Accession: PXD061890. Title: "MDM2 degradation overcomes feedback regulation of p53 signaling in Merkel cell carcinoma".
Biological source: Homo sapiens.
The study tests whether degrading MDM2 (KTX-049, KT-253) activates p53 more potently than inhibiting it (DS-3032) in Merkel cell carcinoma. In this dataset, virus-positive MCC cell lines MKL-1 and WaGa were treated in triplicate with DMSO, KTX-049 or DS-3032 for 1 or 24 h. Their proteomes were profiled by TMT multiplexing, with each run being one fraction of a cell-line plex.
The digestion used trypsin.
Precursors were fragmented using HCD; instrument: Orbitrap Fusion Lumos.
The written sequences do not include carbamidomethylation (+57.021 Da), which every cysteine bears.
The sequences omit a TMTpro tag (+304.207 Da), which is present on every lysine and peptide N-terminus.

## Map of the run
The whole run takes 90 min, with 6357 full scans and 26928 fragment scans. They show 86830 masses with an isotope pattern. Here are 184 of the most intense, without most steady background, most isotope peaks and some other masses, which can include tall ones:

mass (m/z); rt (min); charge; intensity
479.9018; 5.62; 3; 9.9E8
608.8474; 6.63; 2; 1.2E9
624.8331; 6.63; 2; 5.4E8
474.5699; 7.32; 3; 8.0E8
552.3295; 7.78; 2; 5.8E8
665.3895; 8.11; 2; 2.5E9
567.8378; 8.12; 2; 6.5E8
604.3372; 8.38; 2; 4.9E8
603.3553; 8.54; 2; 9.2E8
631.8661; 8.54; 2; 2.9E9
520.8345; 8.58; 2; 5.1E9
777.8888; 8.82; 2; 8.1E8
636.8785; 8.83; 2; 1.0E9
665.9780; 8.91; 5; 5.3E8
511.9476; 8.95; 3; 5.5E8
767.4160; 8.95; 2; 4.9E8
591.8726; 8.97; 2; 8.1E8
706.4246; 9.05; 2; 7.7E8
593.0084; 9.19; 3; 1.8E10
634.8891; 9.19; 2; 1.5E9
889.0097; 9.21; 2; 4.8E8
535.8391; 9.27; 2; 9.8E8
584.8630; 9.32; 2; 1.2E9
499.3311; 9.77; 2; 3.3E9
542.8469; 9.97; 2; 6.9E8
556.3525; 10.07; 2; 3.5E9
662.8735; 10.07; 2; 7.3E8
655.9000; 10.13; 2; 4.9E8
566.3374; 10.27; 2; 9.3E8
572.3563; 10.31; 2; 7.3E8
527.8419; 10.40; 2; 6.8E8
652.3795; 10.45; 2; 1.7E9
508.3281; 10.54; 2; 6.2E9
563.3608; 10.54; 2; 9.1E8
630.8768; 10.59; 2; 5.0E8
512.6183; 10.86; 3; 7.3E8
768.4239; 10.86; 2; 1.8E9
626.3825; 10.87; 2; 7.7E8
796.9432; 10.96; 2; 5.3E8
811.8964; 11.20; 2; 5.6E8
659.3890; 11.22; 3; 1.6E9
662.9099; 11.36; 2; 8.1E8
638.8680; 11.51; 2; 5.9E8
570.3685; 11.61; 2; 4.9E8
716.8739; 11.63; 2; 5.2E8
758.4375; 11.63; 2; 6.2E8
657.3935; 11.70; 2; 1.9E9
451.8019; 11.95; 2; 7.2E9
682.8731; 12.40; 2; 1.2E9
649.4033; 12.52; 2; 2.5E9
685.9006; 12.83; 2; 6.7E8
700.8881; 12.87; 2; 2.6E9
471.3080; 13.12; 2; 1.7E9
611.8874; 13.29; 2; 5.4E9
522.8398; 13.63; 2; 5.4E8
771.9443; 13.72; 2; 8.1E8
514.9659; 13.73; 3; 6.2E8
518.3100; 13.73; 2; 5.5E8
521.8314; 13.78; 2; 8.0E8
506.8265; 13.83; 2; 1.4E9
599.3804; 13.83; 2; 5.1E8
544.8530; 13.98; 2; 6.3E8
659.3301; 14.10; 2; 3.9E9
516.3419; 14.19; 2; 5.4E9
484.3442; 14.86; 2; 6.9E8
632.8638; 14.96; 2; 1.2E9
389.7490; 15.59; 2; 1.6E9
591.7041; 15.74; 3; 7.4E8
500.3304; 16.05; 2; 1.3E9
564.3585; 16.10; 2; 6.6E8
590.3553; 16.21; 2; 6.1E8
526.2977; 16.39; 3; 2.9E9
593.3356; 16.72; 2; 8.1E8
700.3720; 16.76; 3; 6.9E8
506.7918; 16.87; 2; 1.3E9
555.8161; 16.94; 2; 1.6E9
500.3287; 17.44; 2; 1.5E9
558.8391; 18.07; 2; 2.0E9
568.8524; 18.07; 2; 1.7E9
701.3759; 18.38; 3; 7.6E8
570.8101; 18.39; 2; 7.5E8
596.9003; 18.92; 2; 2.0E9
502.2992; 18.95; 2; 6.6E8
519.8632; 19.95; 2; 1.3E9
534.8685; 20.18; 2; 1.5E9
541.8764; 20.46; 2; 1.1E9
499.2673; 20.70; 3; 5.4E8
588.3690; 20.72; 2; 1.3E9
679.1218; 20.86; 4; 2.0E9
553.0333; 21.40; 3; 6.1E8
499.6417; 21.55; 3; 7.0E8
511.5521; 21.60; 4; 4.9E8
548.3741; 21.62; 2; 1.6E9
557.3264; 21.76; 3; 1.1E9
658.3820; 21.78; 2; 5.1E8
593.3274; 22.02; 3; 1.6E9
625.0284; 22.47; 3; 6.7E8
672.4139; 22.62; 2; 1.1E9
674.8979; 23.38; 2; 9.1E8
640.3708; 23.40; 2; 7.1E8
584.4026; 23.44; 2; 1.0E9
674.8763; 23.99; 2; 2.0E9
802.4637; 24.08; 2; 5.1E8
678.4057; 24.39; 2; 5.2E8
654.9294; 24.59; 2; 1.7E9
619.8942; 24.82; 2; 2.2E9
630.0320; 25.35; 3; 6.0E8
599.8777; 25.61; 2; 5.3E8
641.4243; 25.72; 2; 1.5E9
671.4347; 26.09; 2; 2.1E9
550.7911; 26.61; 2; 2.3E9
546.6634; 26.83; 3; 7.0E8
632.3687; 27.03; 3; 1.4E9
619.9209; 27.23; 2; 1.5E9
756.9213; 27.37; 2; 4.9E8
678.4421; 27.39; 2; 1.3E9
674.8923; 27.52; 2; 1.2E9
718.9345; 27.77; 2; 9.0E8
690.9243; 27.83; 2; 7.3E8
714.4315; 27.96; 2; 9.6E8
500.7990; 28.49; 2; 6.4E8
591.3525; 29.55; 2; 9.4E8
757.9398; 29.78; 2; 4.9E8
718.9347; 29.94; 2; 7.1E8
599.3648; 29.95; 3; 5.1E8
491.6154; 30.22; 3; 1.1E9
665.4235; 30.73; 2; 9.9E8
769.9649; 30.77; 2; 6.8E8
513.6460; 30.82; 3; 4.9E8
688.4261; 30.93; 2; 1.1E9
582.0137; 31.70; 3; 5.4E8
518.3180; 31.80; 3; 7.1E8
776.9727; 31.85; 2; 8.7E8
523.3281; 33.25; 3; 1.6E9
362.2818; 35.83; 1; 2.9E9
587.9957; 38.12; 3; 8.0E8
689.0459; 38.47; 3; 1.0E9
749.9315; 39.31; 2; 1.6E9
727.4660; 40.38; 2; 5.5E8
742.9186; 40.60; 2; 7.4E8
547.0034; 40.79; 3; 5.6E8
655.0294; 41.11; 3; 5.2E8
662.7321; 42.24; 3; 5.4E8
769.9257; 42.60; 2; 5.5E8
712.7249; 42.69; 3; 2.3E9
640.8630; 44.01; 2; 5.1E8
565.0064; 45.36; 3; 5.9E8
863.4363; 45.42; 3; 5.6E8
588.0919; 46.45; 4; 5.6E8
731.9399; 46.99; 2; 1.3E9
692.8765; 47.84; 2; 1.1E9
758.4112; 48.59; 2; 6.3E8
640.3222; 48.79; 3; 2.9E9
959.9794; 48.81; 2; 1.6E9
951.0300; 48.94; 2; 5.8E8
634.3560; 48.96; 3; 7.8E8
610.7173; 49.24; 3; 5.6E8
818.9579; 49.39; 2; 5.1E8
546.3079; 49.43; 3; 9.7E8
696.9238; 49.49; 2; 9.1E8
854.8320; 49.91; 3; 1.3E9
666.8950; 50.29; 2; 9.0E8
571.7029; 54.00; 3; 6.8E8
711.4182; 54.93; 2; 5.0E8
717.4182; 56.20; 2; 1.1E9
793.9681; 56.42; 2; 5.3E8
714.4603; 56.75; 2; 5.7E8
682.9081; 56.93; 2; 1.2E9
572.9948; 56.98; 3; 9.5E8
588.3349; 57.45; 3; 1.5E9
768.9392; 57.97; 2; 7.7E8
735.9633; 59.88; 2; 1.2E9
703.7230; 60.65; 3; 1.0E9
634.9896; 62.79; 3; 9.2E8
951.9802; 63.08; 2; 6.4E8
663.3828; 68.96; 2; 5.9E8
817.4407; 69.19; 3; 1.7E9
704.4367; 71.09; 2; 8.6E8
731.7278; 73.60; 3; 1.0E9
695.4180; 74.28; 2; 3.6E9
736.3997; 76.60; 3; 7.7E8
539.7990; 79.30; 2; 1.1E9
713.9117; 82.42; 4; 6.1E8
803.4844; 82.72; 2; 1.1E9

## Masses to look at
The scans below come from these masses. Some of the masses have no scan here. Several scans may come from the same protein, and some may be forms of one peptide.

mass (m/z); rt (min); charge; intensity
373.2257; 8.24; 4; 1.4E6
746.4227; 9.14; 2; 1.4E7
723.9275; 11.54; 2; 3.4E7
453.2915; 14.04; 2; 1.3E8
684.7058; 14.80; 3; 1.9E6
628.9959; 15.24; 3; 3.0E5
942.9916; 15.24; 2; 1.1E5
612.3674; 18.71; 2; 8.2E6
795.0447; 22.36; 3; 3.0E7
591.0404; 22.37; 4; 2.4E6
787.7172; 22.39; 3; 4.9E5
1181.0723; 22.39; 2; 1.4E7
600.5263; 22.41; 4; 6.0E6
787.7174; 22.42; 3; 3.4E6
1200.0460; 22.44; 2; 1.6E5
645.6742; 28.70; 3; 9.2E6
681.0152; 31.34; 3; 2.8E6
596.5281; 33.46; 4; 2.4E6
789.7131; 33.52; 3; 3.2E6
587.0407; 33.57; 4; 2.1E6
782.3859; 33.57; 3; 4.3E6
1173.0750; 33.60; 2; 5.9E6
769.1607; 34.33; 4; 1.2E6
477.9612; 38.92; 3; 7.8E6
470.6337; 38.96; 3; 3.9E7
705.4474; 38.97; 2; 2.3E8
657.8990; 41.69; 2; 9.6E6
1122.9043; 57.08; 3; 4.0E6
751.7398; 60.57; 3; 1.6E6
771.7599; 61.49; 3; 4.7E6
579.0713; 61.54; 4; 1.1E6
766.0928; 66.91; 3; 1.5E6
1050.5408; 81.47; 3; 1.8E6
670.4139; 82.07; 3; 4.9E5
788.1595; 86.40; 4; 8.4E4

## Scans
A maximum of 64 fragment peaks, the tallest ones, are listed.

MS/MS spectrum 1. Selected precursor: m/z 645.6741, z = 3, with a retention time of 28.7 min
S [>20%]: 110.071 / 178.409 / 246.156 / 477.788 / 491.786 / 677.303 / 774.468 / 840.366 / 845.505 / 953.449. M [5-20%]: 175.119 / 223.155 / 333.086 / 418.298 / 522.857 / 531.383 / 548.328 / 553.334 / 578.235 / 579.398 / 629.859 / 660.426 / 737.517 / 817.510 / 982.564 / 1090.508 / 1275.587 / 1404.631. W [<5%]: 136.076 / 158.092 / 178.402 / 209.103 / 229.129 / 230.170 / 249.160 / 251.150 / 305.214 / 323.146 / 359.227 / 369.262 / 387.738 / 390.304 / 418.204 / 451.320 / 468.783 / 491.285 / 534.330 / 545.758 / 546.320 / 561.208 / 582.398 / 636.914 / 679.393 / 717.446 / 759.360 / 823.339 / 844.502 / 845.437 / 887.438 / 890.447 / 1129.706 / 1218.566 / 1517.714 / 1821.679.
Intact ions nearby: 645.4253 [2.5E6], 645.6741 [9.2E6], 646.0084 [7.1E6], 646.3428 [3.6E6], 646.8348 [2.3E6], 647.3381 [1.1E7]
Possible identities:
- LIEGGAHIYVCGDAR, probability 0.99
Source protein: NADPH--cytochrome P450 reductase (POR, P16435)
Assigned peaks: 845.51 [b6+]; 840.37 [y7+]; 246.16 [y2+]; 491.79 [b7++]; 110.07 [imm(H)]; 953.45 [y8+]; 774.47 [b5+]; 677.30 [y6+]; 817.51 [a6+]; 578.24 [y5+]; 418.30 [b1+]; 548.33 [b8++]; 531.38 [b2+]; 660.43 [b3+]; 629.86 [b9++]; 175.12 [y1+]; 223.16 [internal-HI-CO]; 1275.59 [y12+]; 1090.51 [y9+]; 1404.63 [y13+]; 982.56 [b7+]; 333.09 [internal-CGD]; 545.76 [y9++]; 1517.71 [y14+]; 845.44 [b13++]; 561.21 [y5-NH3+]; 251.15 [internal-HI]; 418.20 [y4+]; 390.30 [a1+]; 759.36 [y14++]; 305.21 [whole tag]; 717.45 [b4+]; 158.09 [y1-NH3+]; 229.13 [y2-NH3+]; 679.39 [b10++]; 323.15 [internal-GGAH]; 209.10 [internal-AH]; 136.08 [imm(Y)]; 1218.57 [y11+]; 823.34 [y7-NH3+]

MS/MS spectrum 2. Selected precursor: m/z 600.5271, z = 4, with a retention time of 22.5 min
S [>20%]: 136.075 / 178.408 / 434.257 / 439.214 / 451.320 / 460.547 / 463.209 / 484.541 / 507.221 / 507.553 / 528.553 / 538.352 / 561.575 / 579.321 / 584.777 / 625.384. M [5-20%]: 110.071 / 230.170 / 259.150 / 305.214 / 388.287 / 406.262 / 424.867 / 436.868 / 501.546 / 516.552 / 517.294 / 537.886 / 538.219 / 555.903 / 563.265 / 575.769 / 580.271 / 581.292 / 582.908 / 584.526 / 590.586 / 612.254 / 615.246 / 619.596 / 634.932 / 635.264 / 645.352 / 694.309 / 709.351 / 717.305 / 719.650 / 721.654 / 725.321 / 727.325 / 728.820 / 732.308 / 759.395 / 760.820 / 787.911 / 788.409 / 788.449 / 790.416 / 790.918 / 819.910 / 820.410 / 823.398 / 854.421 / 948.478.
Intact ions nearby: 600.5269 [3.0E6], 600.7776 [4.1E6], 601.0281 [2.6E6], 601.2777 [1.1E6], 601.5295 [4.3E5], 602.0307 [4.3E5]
Possible identities:
- EM[Oxidation]QNLSFQDCYSSK and a calcium ion in place of two protons (+37.947 Da), position not fixed by the fragments, probability 0.90
Source protein: Enoyl-CoA hydratase, mitochondrial (ECHS1, P30084)
Assigned peaks: 538.35 [y2+]; 451.32 [y1+]; 625.38 [y3+]; 434.26 [b1+]; 136.08 [imm(Y)]; 584.78 [p-CH4SO++++ M+1]; 305.21 [whole tag]; 584.53 [p-CH4SO++++]; 732.31 [y9++]; 948.48 [y5+]; 759.40 [b4-CH4SO+]; 581.29 [b2+]; 788.45 [y4+]; 517.29 [b2-CH4SO+]; 406.26 [a1+]; 645.35 [b3-CH4SO+]; 823.40 [b4+]; 709.35 [b3+]

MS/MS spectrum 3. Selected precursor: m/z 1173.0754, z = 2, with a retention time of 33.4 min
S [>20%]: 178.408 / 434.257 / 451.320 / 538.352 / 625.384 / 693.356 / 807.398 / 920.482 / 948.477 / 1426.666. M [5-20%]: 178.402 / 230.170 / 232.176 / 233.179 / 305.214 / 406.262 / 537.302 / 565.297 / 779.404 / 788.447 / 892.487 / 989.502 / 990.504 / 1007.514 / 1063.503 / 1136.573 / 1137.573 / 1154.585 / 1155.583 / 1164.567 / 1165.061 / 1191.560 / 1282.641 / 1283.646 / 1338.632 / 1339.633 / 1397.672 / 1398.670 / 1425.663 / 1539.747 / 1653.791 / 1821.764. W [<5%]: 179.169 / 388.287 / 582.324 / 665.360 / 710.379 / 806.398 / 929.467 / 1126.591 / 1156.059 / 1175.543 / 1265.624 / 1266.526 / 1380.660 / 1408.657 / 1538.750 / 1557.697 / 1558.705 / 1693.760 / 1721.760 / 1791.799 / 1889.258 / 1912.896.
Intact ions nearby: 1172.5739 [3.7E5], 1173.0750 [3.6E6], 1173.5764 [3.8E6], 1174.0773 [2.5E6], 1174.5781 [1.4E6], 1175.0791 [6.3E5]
Against scan 2, the neutral mass is about 53.94 Da lighter. Shared peaks include scan 2's b1+, y1+, y2+, y3+, y4+ and y5+.
Possible identities:
- EMQNLSFQDCYSSK, probability 0.99
Source protein: Enoyl-CoA hydratase, mitochondrial (ECHS1, P30084)
Assigned peaks: 807.40 [b4+]; 434.26 [b1+]; 625.38 [y3+]; 920.48 [b5+]; 948.48 [y5+]; 451.32 [y1+]; 538.35 [y2+]; 693.36 [b3+]; 1007.51 [b6+]; 565.30 [b2+]; 1165.06 [p-NH3++ M+1]; 1339.63 [y8+ M+1]; 1063.50 [y6+]; 305.21 [whole tag]; 788.45 [y4+]; 1425.66 [y9+]; 1398.67 [b9+ M+1]; 1191.56 [y7+]; 406.26 [a1+]; 892.49 [a5+]; 1164.57 [p-NH3++]; 1338.63 [y8+]; 1137.57 [b7-H2O+ M+1]; 1283.65 [b8+ M+1]; 1397.67 [b9+]; 1282.64 [b8+]; 1155.58 [b7+ M+1]; 1136.57 [b7-H2O+]; 990.50 [b6-H2O+ M+1]; 1154.59 [b7+]; 779.40 [a4+]; 537.30 [a2+]; 989.50 [b6-H2O+]; 665.36 [a3+]; 1538.75 [y10+]; 1126.59 [a7+]; 1265.62 [b8-NH3+]; 1557.70 [b10+]

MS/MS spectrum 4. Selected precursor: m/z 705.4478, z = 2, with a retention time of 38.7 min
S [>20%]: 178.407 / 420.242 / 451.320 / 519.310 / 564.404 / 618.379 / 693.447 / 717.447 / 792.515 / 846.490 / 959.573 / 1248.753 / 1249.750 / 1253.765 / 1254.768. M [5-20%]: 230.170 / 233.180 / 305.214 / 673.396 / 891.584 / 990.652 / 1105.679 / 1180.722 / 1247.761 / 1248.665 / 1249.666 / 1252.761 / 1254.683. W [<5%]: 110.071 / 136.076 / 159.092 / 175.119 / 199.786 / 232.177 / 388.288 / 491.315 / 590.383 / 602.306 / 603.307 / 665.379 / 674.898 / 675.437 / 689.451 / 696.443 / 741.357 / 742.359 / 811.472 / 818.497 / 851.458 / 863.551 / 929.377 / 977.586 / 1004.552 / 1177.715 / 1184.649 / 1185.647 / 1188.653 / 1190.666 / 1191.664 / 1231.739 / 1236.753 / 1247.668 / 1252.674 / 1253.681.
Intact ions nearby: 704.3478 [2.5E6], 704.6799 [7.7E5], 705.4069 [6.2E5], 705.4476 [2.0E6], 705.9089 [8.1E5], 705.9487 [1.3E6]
Possible identities:
- DVVVELK, probability 0.99
Source protein: U6 snRNA-associated Sm-like protein LSm2 (LSM2, Q9Y333)
Assigned peaks: 846.49 [b5+]; 451.32 [y1+]; 618.38 [b3+]; 717.45 [b4+]; 420.24 [b1+]; 519.31 [b2+]; 564.40 [y2+]; 693.45 [y3+]; 959.57 [b6+]; 792.52 [y4+]; 990.65 [y6+]; 891.58 [y5+]; 305.21 [whole tag]; 491.32 [a2+]; 689.45 [a4+]; 675.44 [y3-H2O+]; 590.38 [a3+]; 696.44 [p-H2O++]; 818.50 [a5+]

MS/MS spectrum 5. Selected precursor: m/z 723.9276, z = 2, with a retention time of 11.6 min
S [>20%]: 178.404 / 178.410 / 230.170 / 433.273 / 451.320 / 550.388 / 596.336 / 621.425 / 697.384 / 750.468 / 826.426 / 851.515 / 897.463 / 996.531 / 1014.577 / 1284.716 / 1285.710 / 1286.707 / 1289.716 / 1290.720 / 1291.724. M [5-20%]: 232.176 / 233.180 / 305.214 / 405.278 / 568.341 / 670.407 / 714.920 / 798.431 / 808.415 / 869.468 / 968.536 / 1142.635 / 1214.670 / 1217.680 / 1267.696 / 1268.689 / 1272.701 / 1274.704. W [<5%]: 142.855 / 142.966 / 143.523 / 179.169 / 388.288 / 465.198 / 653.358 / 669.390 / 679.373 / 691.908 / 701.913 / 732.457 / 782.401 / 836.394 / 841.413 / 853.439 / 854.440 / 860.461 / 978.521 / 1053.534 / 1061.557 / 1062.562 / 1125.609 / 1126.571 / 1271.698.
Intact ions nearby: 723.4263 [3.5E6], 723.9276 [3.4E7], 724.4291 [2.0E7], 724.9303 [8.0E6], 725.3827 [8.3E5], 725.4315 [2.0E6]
Possible identities:
- QYTEAVK, probability 0.99
Source protein: Mitochondrial import receptor subunit TOM34 (TOMM34, Q15785)
Assigned peaks: 451.32 [y1+]; 897.46 [b5+]; 433.27 [b1+]; 996.53 [b6+]; 826.43 [b4+]; 1014.58 [y6+]; 621.43 [y3+]; 851.52 [y5+]; 550.39 [y2+]; 596.34 [b2+]; 697.38 [b3+]; 750.47 [y4+]; 305.21 [whole tag]; 405.28 [a1+]; 568.34 [a2+]; 714.92 [p-H2O++]; 798.43 [a4+]; 968.54 [a6+]; 869.47 [a5+]; 808.42 [b4-H2O+]; 732.46 [y4-H2O+]; 465.20 [internal-YTEA]; 679.37 [b3-H2O+]; 978.52 [b6-H2O+]; 669.39 [a3+]

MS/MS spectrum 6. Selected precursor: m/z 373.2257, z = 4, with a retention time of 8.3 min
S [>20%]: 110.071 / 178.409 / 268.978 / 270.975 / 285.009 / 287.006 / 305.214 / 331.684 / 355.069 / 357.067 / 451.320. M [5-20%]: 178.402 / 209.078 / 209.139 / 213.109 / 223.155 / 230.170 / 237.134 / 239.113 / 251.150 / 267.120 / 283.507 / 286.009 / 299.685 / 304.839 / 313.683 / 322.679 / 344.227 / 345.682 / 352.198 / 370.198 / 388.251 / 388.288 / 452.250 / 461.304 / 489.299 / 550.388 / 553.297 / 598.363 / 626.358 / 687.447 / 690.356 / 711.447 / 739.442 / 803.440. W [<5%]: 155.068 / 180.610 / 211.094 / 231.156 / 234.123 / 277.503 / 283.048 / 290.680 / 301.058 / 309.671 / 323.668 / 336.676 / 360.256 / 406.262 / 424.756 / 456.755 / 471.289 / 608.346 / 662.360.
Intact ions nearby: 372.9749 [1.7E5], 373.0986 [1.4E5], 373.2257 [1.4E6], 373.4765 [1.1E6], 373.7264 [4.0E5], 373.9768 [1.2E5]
Possible identities:
- M[Oxidation]THLHVK, probability 0.99
Source protein: Forkhead box protein P1 (FOXP1, Q9H334)
Assigned peaks: 110.07 [imm(H)]; 451.32 [y1+]; 305.21 [whole tag]; 626.36 [b3-CH4SO+]; 550.39 [y2+]; 345.68 [b3++]; 690.36 [b3+]; 739.44 [b4-CH4SO+]; 489.30 [b2-CH4SO+]; 452.25 [b1+]; 687.45 [y3+]; 344.23 [y3++]; 553.30 [b2+]; 803.44 [b4+]; 352.20 [internal-THL]; 662.36 [a3+]; 336.68 [b3-H2O++]

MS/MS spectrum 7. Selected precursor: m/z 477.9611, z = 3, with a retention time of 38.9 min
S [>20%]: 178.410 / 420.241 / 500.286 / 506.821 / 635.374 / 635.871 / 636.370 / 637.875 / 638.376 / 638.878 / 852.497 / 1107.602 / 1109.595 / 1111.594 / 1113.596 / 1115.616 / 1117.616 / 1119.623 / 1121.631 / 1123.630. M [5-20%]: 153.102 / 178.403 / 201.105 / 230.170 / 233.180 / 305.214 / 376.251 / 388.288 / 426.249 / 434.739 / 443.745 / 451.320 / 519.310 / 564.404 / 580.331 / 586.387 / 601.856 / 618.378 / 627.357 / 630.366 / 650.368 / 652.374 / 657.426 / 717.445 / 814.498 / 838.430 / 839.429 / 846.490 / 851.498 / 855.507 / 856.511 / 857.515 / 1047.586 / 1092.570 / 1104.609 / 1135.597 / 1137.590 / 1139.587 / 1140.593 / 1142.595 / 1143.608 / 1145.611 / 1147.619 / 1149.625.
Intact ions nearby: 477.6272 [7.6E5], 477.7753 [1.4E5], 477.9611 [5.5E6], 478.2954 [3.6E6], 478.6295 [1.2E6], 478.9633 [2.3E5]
Possible identities:
- DVVVELK with a sodium ion in place of a proton (+21.982 Da) (unlocalised), probability 0.40
Source protein: U6 snRNA-associated Sm-like protein LSm2 (LSM2, Q9Y333), if the peptide is right
Assigned peaks: 506.82 [y6++]; 420.24 [b1+]; 451.32 [y1+]; 305.21 [whole tag]; 519.31 [b2+]; 618.38 [b3+]; 564.40 [y2+]; 717.45 [b4+]; 814.50 [y4+]

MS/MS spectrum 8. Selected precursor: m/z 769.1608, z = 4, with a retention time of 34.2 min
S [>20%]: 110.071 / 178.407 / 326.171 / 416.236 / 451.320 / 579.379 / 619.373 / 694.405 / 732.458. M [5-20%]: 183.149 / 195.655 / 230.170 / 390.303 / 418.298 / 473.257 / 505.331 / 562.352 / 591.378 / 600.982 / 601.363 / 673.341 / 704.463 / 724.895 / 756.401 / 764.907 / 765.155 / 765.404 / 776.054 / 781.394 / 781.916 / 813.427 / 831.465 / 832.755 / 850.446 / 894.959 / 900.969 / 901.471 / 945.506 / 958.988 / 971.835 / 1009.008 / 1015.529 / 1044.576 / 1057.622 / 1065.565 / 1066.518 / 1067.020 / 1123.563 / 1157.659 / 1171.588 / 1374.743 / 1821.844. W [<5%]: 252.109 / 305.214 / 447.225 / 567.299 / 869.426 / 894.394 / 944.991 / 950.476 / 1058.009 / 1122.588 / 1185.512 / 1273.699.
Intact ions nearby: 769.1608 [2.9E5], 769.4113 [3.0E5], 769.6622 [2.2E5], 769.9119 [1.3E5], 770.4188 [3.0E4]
Possible identities:
- ISNIPLDSETHNYQIVNHDQK, probability 0.99
Source protein: Kelch repeat and BTB domain-containing protein 7 (KBTBD7, Q8WVZ9)
Assigned peaks: 619.37 [b3+]; 732.46 [b4+]; 694.41 [y3+]; 579.38 [y2+]; 110.07 [imm(H)]; 326.17 [internal-PLD]; 416.24 [y4++]; 451.32 [y1+]; 418.30 [b1+]; 958.99 [b14++]; 704.46 [a4+]; 831.47 [y4+]; 1171.59 [y17++]; 945.51 [y5+]; 1057.62 [b7+]; 781.92 [y10++]; 850.45 [y11++]; 781.39 [y17+++]; 473.26 [y5++]; 1044.58 [y6+]; 765.40 [p-NH3++++ M+2]; 813.43 [b12++]; 1067.02 [y15++ M+1]; 765.16 [p-NH3++++ M+1]; 505.33 [b2+]; 562.35 [y2-NH3+]; 724.90 [y9++]; 894.96 [b13++]; 764.91 [p-NH3++++]; 1015.53 [b15++]; 901.47 [y12++ M+1]; 1009.01 [y14++]; 1374.74 [b10+]; 1157.66 [y7+]; 1066.52 [y15++]; 601.36 [b3-H2O+]; 900.97 [y12++]; 390.30 [a1+]; 600.98 [y12+++]; 756.40 [b11++]; 591.38 [a3+]; 950.48 [b14-NH3++]; 252.11 [internal-HN]; 305.21 [whole tag]; 567.30 [y11+++]; 1058.01 [y15-NH3++]; 1273.70 [b9+]

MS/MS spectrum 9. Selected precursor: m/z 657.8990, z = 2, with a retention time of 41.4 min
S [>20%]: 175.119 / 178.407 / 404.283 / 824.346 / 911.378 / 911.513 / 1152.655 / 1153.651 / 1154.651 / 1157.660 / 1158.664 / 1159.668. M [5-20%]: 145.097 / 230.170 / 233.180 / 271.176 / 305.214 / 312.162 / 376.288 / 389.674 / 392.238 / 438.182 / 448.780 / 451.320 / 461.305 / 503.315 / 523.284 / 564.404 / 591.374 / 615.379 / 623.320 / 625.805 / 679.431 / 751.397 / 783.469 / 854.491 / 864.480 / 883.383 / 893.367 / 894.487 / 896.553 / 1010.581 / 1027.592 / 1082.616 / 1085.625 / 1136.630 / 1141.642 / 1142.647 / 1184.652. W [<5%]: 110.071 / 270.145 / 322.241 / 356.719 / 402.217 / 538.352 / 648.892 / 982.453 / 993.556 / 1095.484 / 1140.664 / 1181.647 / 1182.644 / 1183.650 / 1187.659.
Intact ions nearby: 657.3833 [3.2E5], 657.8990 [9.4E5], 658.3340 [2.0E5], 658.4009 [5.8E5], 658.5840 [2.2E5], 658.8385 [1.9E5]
Possible identities:
- VGPGPALMLR, probability 0.99
Source protein: Phosphoribosylformylglycinamidine synthase (PFAS, O15067)
Assigned peaks: 911.51 [y9+]; 404.28 [b1+]; 175.12 [y1+]; 783.47 [b6+]; 854.49 [y8+]; 305.21 [whole tag]; 615.38 [b4+]; 376.29 [a1+]; 896.55 [b7+]; 461.31 [b2+]; 1027.59 [b8+]; 894.49 [y9-NH3+]; 271.18 [y2-NH3+]; 402.22 [y3-NH3+]; 648.89 [p-H2O++]

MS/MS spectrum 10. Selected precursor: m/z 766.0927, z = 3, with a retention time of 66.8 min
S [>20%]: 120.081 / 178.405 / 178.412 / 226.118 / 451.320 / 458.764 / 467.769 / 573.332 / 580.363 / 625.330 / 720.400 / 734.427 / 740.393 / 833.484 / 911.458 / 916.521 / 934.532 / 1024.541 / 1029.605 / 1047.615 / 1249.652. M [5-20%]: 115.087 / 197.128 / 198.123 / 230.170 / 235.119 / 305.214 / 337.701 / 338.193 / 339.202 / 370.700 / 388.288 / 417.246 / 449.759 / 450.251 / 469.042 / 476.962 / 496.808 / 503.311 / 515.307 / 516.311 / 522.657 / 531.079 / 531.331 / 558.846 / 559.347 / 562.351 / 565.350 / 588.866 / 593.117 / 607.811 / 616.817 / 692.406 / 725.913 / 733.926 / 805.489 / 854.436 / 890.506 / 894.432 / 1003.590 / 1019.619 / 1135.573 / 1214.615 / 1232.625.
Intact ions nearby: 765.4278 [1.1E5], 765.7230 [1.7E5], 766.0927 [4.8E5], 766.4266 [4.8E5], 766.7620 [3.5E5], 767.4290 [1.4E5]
Possible identities:
- PNGFITLPQLGNCEK, probability 0.99
Source protein: Ubiquitin-associated protein 1 (UBAP1, Q9NZ09)
Assigned peaks: 720.40 [b4+]; 934.53 [b6+]; 911.46 [y5+]; 916.52 [b6-H2O+]; 226.12 [internal-PQ]; 833.48 [b5+]; 451.32 [y1+]; 1249.65 [y8+]; 1047.62 [b7+]; 573.33 [b3+]; 580.36 [y2+]; 1029.61 [b7-H2O+]; 1024.54 [y6+]; 740.39 [y3+]; 625.33 [y8++]; 120.08 [imm(F)]; 854.44 [y4+]; 339.20 [internal-LPQ]; 692.41 [a4+]; 616.82 [y8-NH3++]; 1019.62 [a7+]; 1232.63 [y8-NH3+]; 516.31 [b2+]; 198.12 [internal-PQ-CO]; 305.21 [whole tag]; 894.43 [y5-NH3+]; 562.35 [y2-H2O+]; 370.70 [y3++]; 1135.57 [y7-NH3+]; 805.49 [a5+]

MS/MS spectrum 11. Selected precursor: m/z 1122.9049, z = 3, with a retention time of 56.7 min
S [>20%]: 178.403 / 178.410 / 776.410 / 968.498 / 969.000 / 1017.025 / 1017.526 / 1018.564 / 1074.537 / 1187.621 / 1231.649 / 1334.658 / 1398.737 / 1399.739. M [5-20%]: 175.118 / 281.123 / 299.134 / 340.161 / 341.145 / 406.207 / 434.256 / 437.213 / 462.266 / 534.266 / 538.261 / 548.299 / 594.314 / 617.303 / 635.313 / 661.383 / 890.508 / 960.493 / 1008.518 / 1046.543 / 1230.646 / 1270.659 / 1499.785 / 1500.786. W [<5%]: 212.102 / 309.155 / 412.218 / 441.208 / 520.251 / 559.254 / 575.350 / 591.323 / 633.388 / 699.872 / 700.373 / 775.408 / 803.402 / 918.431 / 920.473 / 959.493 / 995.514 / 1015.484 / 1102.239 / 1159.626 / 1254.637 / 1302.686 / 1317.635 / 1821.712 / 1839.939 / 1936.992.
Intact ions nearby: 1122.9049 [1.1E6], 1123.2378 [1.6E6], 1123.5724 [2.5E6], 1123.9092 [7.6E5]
Possible identities:
- ENLDPSNLM[Oxidation]PPPNQTPAPDQPFALSTVR, probability 0.99
Source protein: Holocytochrome c-type synthase (HCCS, P53701)
Assigned peaks: 776.41 [b4+]; 1017.53 [y19++ M+1]; 969.00 [y18++ M+1]; 1399.74 [y13+ M+1]; 1398.74 [y13+]; 1017.03 [y19++]; 1334.66 [b9+]; 1018.56 [y9+]; 968.50 [y18++]; 1074.54 [b7+]; 1187.62 [b8+]; 1231.65 [y11+ M+1]; 890.51 [y8+]; 1230.65 [y11+]; 1270.66 [b9-CH4SO+]; 960.49 [b6+]; 661.38 [b3+]; 1008.52 [y19-NH3++]; 635.31 [internal-PPPNQT]; 462.27 [y4+]; 437.21 [internal-PPNQ]; 534.27 [internal-PPPNQ]; 538.26 [internal-PPNQT]; 406.21 [internal-PPPN]; 434.26 [b1+]; 299.13 [internal-PSN]; 548.30 [b2+]; 1499.79 [y14+]; 341.15 [internal-PDQ]; 175.12 [y1+]; 281.12 [internal-PSN-H2O]; 340.16 [internal-PNQ]; 1046.54 [a7+]; 633.39 [a3+]; 212.10 [internal-PN]; 1159.63 [a8+]; 1317.64 [b9-NH3+]; 559.25 [internal-PSNLM[Oxidation]]; 309.16 [internal-PPN]; 412.22 [internal-PSNL]; 441.21 [internal-PNQT]; 575.35 [y5+]; 700.37 [y13++ M+1]; 959.49 [y18-H2O++]; 699.87 [y13++]

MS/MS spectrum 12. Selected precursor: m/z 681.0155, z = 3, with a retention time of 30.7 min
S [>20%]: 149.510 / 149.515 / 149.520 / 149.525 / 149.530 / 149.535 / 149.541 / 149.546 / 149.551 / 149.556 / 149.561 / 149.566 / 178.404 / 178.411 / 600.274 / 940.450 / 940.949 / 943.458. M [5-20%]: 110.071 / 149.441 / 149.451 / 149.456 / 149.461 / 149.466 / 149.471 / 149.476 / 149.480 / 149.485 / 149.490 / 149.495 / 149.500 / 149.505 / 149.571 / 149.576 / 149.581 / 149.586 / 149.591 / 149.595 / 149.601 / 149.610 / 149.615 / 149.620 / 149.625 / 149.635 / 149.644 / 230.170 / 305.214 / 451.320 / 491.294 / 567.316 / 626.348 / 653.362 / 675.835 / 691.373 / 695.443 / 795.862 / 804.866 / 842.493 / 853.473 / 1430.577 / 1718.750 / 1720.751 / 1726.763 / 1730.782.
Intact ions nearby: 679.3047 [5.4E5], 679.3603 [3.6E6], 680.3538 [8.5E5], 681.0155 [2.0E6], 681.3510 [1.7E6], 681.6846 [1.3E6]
Possible identities: not identified

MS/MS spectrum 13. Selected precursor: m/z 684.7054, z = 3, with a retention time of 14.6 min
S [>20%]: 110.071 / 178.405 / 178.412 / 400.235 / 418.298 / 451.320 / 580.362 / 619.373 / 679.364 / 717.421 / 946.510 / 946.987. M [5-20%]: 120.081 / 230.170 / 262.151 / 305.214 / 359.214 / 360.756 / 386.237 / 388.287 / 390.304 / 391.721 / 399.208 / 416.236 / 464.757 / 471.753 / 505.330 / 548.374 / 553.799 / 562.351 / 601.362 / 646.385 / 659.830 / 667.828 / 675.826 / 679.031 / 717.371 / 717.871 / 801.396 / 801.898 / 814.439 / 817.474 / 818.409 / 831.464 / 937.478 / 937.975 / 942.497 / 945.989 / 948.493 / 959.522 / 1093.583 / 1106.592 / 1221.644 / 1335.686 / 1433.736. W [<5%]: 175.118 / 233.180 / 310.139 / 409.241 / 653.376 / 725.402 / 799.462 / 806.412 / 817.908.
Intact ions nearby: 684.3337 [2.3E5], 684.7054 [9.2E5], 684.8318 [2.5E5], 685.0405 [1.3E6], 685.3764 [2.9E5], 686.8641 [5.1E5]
Possible identities:
- ISNPTEFQNHEK, probability 0.99
Source protein: Nucleolar and spindle-associated protein 1 (NUSAP1, Q9BXS6)
Assigned peaks: 619.37 [b3+]; 580.36 [y2+]; 451.32 [y1+]; 717.42 [y3+]; 946.51 [b6+]; 418.30 [b1+]; 679.36 [p-NH3+++ M+1]; 110.07 [imm(H)]; 359.21 [y3++]; 831.46 [y4+]; 305.21 [whole tag]; 817.47 [b5+]; 120.08 [imm(F)]; 679.03 [p-NH3+++]; 553.80 [y6++]; 717.87 [y9++ M+1]; 1335.69 [b9+]; 1093.58 [b7+]; 505.33 [b2+]; 1221.64 [b8+]; 416.24 [y4++]; 818.41 [y11++ M+1]; 717.37 [y9++]; 390.30 [a1+]; 1106.59 [y6+]; 801.90 [b11++ M+1]; 959.52 [y5+]; 471.75 [y5-NH3++]; 1433.74 [y9+]; 942.50 [y5-NH3+]; 562.35 [y2-H2O+]; 601.36 [b3-H2O+]; 814.44 [y4-NH3+]; 801.40 [b11++]; 817.91 [y11++]; 799.46 [b5-H2O+]

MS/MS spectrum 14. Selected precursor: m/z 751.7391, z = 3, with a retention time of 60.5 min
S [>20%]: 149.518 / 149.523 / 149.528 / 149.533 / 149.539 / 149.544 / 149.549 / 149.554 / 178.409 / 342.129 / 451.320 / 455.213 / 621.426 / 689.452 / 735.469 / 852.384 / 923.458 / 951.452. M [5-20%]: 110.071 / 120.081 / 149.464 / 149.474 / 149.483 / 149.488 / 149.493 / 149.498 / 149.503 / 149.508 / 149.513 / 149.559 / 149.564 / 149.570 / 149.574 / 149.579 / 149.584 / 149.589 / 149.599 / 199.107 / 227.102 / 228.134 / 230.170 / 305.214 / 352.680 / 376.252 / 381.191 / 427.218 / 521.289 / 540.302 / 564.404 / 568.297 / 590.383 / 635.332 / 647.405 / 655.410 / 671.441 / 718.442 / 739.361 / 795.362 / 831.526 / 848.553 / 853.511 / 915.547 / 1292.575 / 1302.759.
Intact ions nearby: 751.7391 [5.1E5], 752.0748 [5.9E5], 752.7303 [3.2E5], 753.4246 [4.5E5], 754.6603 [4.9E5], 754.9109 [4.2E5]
Possible identities:
- SENCGVPEDLLNGLK, probability 0.99
Source protein: Tetratricopeptide repeat protein 1 (TTC1, Q99614)
Assigned peaks: 951.45 [b6+]; 451.32 [y1+]; 342.13 [internal-PED]; 852.38 [b5+]; 735.47 [y4+]; 923.46 [a6+]; 621.43 [y3+]; 455.21 [internal-PEDL]; 564.40 [y2+]; 848.55 [y5+]; 718.44 [y4-NH3+]; 521.29 [b2+]; 635.33 [b3+]; 1302.76 [y9+]; 795.36 [b4+]; 1292.58 [b9+]; 305.21 [whole tag]; 831.53 [y5-NH3+]; 568.30 [internal-PEDLL]

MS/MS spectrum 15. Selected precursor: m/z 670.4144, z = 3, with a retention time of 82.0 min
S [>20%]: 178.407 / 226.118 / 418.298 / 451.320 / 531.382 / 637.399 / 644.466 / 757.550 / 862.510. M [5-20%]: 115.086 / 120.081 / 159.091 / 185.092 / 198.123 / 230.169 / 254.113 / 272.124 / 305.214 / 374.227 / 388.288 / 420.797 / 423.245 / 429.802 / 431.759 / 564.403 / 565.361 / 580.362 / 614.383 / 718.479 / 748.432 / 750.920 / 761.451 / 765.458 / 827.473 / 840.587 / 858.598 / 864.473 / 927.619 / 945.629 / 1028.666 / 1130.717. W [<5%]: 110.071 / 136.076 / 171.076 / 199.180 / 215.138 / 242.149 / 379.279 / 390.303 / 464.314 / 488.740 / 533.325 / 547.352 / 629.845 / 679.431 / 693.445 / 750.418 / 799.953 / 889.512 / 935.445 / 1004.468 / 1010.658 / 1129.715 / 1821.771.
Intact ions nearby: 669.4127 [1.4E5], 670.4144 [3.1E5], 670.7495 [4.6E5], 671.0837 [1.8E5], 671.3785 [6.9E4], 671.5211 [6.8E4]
Possible identities:
- LLLITSTTPQWK, probability 0.99
Source protein: Kelch repeat and BTB domain-containing protein 7 (KBTBD7, Q8WVZ9)
Assigned peaks: 644.47 [b3+]; 451.32 [y1+]; 637.40 [y2+]; 862.51 [y4+]; 757.55 [b4+]; 531.38 [b2+]; 226.12 [internal-PQ]; 418.30 [b1+]; 431.76 [y4++]; 858.60 [b5+]; 305.21 [whole tag]; 748.43 [y3-NH3+]; 1028.67 [b7-H2O+]; 927.62 [b6-H2O+]; 765.46 [y3+]; 198.12 [internal-PQ-CO]; 423.25 [y4-NH3++]; 159.09 [imm(W)]; 1130.72 [b8-H2O+ M+1]; 945.63 [b6+]; 840.59 [b5-H2O+]; 1129.72 [b8-H2O+]; 390.30 [a1+]; 215.14 [internal-IT]

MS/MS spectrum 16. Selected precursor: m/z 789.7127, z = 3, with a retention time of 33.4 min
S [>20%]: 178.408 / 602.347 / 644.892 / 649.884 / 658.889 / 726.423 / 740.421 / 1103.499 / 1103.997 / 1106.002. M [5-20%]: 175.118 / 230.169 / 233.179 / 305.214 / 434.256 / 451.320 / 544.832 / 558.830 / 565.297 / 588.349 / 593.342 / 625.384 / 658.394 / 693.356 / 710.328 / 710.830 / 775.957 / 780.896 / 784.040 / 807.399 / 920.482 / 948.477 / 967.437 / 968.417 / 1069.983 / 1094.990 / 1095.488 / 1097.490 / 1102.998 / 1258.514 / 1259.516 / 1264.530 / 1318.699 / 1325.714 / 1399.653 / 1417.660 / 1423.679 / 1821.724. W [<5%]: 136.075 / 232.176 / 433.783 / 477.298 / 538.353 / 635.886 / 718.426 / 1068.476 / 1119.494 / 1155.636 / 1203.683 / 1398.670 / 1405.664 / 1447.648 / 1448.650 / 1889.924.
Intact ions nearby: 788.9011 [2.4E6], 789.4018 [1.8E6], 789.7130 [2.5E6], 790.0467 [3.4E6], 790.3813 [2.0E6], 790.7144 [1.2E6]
Possible identities:
- EMQNLSFQDCYSSK and a sodium ion in place of a proton (+21.982 Da), position not fixed by the fragments, probability 0.40
Source protein: Enoyl-CoA hydratase, mitochondrial (ECHS1, P30084), if the peptide is right
Assigned peaks: 434.26 [b1+]; 948.48 [y5+]; 305.21 [whole tag]; 451.32 [y1+]; 967.44 [y13++]; 565.30 [b2+]; 807.40 [b4+]; 784.04 [p-NH3+++]; 920.48 [b5+]; 693.36 [b3+]; 625.38 [y3+]; 1448.65 [y9+ M+1]; 1447.65 [y9+]; 136.08 [imm(Y)]; 538.35 [y2+]

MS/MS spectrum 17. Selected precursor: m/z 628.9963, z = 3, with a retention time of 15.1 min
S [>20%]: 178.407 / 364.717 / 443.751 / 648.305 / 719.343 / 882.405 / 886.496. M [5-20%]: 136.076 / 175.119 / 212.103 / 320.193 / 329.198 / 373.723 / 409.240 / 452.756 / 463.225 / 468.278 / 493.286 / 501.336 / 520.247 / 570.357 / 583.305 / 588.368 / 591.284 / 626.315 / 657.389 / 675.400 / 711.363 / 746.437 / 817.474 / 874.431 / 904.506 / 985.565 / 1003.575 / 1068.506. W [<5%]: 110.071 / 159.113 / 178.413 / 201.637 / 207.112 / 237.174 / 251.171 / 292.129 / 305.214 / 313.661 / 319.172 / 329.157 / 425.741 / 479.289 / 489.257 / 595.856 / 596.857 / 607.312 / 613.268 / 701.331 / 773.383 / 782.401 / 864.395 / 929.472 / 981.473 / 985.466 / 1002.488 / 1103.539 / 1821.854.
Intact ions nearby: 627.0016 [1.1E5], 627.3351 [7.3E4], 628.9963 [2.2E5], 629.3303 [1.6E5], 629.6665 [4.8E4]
Possible identities:
- PVSSAASVYAGAGGSGSR, probability 0.99
Source protein: Keratin, type I cytoskeletal 18 (KRT18, P05783) (or a close relative)
Assigned peaks: 648.31 [y8+]; 882.41 [y10+]; 886.50 [b7-H2O+]; 719.34 [y9+]; 657.39 [b4-H2O+]; 520.25 [y6+]; 675.40 [b4+]; 136.08 [imm(Y)]; 904.51 [b7+]; 501.34 [b2+]; 746.44 [b5+]; 817.47 [b6+]; 591.28 [y7+]; 1068.51 [y12+]; 175.12 [y1+]; 985.57 [b8-H2O+]; 588.37 [b3+]; 1003.58 [b8+]; 463.23 [y5+]; 570.36 [b3-H2O+]; 981.47 [y11+]; 305.21 [whole tag]; 292.13 [internal-YAG]; 319.17 [y3+]; 701.33 [y9-H2O+]; 864.40 [y10-H2O+]

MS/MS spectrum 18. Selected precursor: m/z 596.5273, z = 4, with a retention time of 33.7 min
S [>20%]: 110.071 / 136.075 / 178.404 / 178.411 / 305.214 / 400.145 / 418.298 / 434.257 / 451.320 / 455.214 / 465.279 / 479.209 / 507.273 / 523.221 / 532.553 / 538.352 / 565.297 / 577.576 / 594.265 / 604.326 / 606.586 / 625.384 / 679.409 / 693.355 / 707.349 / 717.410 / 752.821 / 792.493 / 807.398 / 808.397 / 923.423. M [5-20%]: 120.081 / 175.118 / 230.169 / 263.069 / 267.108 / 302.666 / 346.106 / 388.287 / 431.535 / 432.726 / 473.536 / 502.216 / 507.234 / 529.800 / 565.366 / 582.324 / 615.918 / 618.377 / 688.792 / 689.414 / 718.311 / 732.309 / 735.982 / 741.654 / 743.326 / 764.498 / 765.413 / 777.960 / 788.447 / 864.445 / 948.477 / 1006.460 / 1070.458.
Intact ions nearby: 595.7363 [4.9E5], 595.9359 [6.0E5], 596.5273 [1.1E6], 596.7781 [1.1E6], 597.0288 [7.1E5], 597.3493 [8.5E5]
Relative to scan 2, the neutral mass is about 16.00 Da lighter. Recurring here: scan 2's b1+, y1+, y2+, y3+, y4+, y5+ and y9++. Shifted by that mass: scan 2's b2+ to 565.30, b3+ to 693.36, b4+ to 807.40.
Possible identities:
- EMQNLSFQDCYSSK plus a calcium ion in place of two protons (+37.947 Da), site not determined, probability 0.90
Source protein: Enoyl-CoA hydratase, mitochondrial (ECHS1, P30084)
Assigned peaks: 538.35 [y2+]; 451.32 [y1+]; 434.26 [b1+]; 625.38 [y3+]; 565.30 [b2+]; 136.08 [imm(Y)]; 305.21 [whole tag]; 693.36 [b3+]; 807.40 [b4+]; 732.31 [y9++]; 788.45 [y4+]; 120.08 [imm(F)]; 948.48 [y5+]; 688.79 [y8++]

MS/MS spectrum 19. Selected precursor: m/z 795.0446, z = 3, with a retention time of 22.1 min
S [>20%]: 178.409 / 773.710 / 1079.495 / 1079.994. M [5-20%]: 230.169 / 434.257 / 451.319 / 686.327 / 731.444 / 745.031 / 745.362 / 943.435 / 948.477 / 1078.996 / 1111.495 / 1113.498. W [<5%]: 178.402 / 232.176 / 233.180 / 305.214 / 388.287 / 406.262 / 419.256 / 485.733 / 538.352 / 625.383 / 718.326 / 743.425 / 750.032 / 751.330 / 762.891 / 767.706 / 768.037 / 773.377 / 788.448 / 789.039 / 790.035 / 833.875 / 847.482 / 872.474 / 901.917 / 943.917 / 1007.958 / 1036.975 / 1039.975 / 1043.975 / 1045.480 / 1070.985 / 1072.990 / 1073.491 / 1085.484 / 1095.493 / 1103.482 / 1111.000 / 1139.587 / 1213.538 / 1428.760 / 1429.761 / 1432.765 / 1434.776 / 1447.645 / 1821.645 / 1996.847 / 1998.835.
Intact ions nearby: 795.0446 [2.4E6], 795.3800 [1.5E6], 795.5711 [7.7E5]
Possible identities:
- EM[Oxidation]QNLSFQDCYSSK plus a sodium ion in place of a proton (+21.982 Da), site not determined, probability 0.40
Source protein: Enoyl-CoA hydratase, mitochondrial (ECHS1, P30084), if the peptide is right
Assigned peaks: 773.71 [p-CH4SO+++]; 948.48 [y5+]; 451.32 [y1+]; 434.26 [b1+]; 305.21 [whole tag]; 406.26 [a1+]; 625.38 [y3+]; 901.92 [y12++]; 1447.65 [y9+]; 538.35 [y2+]; 788.45 [y4+]; 872.47 [b5-CH4SO+]; 789.04 [p-H2O+++]; 1085.48 [y6+]; 1213.54 [y7+]

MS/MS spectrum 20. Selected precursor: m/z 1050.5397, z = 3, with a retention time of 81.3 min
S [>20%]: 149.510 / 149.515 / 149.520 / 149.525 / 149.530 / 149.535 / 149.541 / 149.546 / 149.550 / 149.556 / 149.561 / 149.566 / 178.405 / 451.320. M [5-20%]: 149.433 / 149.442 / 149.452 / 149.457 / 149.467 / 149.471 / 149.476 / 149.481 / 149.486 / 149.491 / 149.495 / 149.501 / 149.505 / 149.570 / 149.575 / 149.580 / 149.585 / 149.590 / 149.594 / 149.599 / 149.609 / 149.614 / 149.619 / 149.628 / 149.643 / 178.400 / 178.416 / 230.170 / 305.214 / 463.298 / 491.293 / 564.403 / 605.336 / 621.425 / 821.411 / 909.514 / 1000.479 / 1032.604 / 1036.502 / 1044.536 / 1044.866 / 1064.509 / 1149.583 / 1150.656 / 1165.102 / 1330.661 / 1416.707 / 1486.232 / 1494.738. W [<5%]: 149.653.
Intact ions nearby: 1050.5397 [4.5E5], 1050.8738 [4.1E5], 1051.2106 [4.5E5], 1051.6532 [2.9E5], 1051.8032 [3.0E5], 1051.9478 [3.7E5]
Possible identities:
- WNTDNTLGTEIAIEDQICQGLK + a sodium ion in place of a proton (+21.982 Da) (site open), probability 0.40
Source protein: Non-selective voltage-gated ion channel VDAC2 (VDAC2, P45880), if the peptide is right
Assigned peaks: 451.32 [y1+]; 821.41 [b4+]; 1044.87 [p-NH3+++]; 491.29 [b1+]; 621.43 [y3+]; 909.51 [y5+]; 1165.10 [y18++]; 305.21 [whole tag]; 605.34 [b2+]; 1150.66 [y7+]; 564.40 [y2+]; 1036.50 [b6+]; 1044.54 [p-H2O+++]; 1416.71 [y9+]; 1149.58 [b7+]; 463.30 [a1+]

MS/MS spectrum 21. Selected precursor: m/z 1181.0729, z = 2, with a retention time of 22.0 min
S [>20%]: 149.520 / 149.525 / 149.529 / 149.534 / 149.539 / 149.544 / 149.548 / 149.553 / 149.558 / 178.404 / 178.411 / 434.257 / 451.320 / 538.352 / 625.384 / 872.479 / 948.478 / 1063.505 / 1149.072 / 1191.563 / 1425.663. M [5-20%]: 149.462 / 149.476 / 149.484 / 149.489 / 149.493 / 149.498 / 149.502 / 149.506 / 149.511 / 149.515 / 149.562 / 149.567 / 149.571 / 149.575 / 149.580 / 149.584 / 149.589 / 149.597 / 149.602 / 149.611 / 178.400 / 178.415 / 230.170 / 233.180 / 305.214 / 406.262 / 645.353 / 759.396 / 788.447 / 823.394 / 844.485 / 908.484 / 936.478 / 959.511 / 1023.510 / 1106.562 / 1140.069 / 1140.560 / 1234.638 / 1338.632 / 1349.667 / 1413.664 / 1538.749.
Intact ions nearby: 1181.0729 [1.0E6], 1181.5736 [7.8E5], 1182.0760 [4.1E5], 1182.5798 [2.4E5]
Against scan 3, the neutral mass is about 15.99 Da heavier. The peaks in common include that scan's y3+, y4+, y5+, y6+, y7+, y8+, y9+ and y10+. Shifted by that mass: that scan's b4+ to 823.39, b5+ to 936.48, b6+ to 1023.51, b9+ to 1413.66.
Possible identities:
- EM[Oxidation]QNLSFQDCYSSK, probability 0.99
Source protein: Enoyl-CoA hydratase, mitochondrial (ECHS1, P30084)
Assigned peaks: 1149.07 [p-CH4SO++]; 948.48 [y5+]; 434.26 [b1+]; 625.38 [y3+]; 1425.66 [y9+]; 451.32 [y1+]; 538.35 [y2+]; 872.48 [b5-CH4SO+]; 1191.56 [y7+]; 1063.51 [y6+]; 1338.63 [y8+]; 759.40 [b4-CH4SO+]; 936.48 [b5+]; 823.39 [b4+]; 788.45 [y4+]; 959.51 [b6-CH4SO+]; 1349.67 [b9-CH4SO+]; 1023.51 [b6+]; 305.21 [whole tag]; 1538.75 [y10+]; 406.26 [a1+]; 1234.64 [b8-CH4SO+]; 1413.66 [b9+]; 645.35 [b3-CH4SO+]; 908.48 [a5+]

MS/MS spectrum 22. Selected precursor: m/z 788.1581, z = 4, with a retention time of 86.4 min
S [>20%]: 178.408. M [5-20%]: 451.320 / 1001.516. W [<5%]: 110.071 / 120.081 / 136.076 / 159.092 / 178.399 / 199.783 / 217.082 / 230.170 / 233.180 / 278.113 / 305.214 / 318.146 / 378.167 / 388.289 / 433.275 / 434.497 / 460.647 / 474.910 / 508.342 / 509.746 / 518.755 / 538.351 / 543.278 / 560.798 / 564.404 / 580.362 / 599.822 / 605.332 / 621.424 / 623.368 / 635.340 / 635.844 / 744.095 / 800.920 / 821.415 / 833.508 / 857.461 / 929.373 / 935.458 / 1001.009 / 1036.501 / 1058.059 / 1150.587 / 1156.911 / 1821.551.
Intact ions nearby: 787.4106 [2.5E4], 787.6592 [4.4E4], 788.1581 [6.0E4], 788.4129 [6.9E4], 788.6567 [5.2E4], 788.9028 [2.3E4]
Possible identities:
- WNTDNTLGTEIAIEDQICQGLK + a sodium ion in place of a proton (+21.982 Da) (site open), probability 0.40
Source protein: Non-selective voltage-gated ion channel VDAC2 (VDAC2, P45880), if the peptide is right
Assigned peaks: 451.32 [y1+]; 800.92 [y11++]; 159.09 [imm(W)]; 621.42 [y3+]; 1001.01 [y15++]; 935.46 [b5+]; 1036.50 [b6+]; 857.46 [y12++]; 605.33 [b2+]; 305.21 [whole tag]; 821.42 [b4+]; 564.40 [y2+]

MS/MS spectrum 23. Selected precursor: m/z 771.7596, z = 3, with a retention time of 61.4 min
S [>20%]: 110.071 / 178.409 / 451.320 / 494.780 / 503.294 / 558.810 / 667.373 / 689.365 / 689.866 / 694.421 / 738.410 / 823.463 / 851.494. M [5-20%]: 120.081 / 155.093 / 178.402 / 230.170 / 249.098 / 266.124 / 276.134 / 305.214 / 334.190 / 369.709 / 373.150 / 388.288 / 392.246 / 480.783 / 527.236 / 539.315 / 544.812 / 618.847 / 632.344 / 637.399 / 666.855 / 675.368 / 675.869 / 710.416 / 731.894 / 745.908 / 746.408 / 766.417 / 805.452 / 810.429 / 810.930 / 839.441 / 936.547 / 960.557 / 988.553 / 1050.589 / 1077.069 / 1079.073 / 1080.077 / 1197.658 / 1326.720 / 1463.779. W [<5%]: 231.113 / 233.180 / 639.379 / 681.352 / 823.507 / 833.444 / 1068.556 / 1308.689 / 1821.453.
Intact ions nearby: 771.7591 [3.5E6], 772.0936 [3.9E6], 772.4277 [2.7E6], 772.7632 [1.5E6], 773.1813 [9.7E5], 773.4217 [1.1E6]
Possible identities:
- SFQAIHQFNLEGWK, probability 0.99
Source protein: Centromere protein P (CENPP, Q6IPU0)
Assigned peaks: 851.49 [b5+]; 738.41 [b4+]; 694.42 [y3+]; 110.07 [imm(H)]; 451.32 [y1+]; 558.81 [b7++]; 494.78 [b6++]; 667.37 [b3+]; 689.87 [b9++ M+1]; 689.37 [b9++]; 823.46 [y4+]; 1197.66 [y7+]; 266.12 [internal-HQ]; 936.55 [y5+]; 988.55 [b6+]; 1050.59 [y6+]; 637.40 [y2+]; 632.34 [b8++]; 539.32 [b2+]; 392.25 [b1+]; 305.21 [whole tag]; 746.41 [b10++ M+1]; 710.42 [a4+]; 805.45 [y4-H2O+]; 810.93 [b11++ M+1]; 373.15 [internal-EGW]; 745.91 [b10++]; 810.43 [b11++]; 120.08 [imm(F)]; 527.24 [internal-HQFN]; 731.89 [y9++]; 960.56 [a6+]; 276.13 [internal-FQ]; 639.38 [a3+]; 1308.69 [y8-NH3+]

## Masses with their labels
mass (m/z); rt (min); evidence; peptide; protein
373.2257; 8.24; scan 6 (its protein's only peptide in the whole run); M[Oxidation]THLHVK; FOXP1 (rests on one peptide)
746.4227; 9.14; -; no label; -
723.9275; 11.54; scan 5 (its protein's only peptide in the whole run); QYTEAVK; TOMM34 (rests on one peptide)
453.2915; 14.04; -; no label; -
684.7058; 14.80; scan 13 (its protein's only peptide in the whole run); ISNPTEFQNHEK; NUSAP1 (rests on one peptide)
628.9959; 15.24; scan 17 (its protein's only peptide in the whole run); PVSSAASVYAGAGGSGSR; KRT18 (or a close relative) (rests on one peptide)
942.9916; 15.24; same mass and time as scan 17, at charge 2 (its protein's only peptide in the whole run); PVSSAASVYAGAGGSGSR; KRT18 (or a close relative) (rests on one peptide)
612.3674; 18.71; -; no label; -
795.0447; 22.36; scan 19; EM[Oxidation]QNLSFQDCYSSK + a sodium ion in place of a proton (+21.982 Da) (site open) (only a guess); ECHS1, if the peptide is right
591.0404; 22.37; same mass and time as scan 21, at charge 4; EM[Oxidation]QNLSFQDCYSSK; ECHS1
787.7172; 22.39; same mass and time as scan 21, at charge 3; EM[Oxidation]QNLSFQDCYSSK; ECHS1
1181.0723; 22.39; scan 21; EM[Oxidation]QNLSFQDCYSSK; ECHS1
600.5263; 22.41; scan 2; EM[Oxidation]QNLSFQDCYSSK + a calcium ion in place of two protons (+37.947 Da) (site open); ECHS1
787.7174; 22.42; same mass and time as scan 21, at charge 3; EM[Oxidation]QNLSFQDCYSSK; ECHS1
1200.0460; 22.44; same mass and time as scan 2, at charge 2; EM[Oxidation]QNLSFQDCYSSK + a calcium ion in place of two protons (+37.947 Da) (site open); ECHS1
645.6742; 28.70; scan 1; LIEGGAHIYVCGDAR; POR
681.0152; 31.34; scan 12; no label; -
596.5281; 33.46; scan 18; EMQNLSFQDCYSSK, carrying a calcium ion in place of two protons (+37.947 Da) at an undetermined site; ECHS1
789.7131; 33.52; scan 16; EMQNLSFQDCYSSK, carrying a sodium ion in place of a proton (+21.982 Da) at an undetermined site (only a guess); ECHS1, if the peptide is right
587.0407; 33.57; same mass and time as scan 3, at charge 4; EMQNLSFQDCYSSK; ECHS1
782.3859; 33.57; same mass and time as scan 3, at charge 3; EMQNLSFQDCYSSK; ECHS1
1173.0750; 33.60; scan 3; EMQNLSFQDCYSSK; ECHS1
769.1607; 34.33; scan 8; ISNIPLDSETHNYQIVNHDQK; KBTBD7
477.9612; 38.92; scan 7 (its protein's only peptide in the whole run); DVVVELK with a sodium ion in place of a proton (+21.982 Da) (unlocalised) (only a guess); LSM2, if the peptide is right (rests on one peptide)
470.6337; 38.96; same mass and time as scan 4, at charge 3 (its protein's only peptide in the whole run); DVVVELK; LSM2 (rests on one peptide)
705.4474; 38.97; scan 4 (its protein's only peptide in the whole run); DVVVELK; LSM2 (rests on one peptide)
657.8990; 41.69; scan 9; VGPGPALMLR; PFAS
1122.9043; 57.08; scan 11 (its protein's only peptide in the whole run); ENLDPSNLM[Oxidation]PPPNQTPAPDQPFALSTVR; HCCS (rests on one peptide)
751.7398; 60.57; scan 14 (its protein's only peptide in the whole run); SENCGVPEDLLNGLK; TTC1 (rests on one peptide)
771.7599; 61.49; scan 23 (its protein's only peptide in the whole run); SFQAIHQFNLEGWK; CENPP (rests on one peptide)
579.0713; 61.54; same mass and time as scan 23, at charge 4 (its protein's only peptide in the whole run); SFQAIHQFNLEGWK; CENPP (rests on one peptide)
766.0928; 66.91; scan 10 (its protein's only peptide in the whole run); PNGFITLPQLGNCEK; UBAP1 (rests on one peptide)
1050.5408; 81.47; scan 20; WNTDNTLGTEIAIEDQICQGLK and a sodium ion in place of a proton (+21.982 Da), position not fixed by the fragments (only a guess); VDAC2, if the peptide is right
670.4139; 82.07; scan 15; LLLITSTTPQWK; KBTBD7
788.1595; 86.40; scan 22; WNTDNTLGTEIAIEDQICQGLK, carrying a sodium ion in place of a proton (+21.982 Da) at an undetermined site (only a guess); VDAC2, if the peptide is right

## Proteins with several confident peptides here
- Scans 8 and 15: 2 peptides of Kelch repeat and BTB domain-containing protein 7 (KBTBD7, Q8WVZ9). These scans cover residues 547-579 of its 684 residues.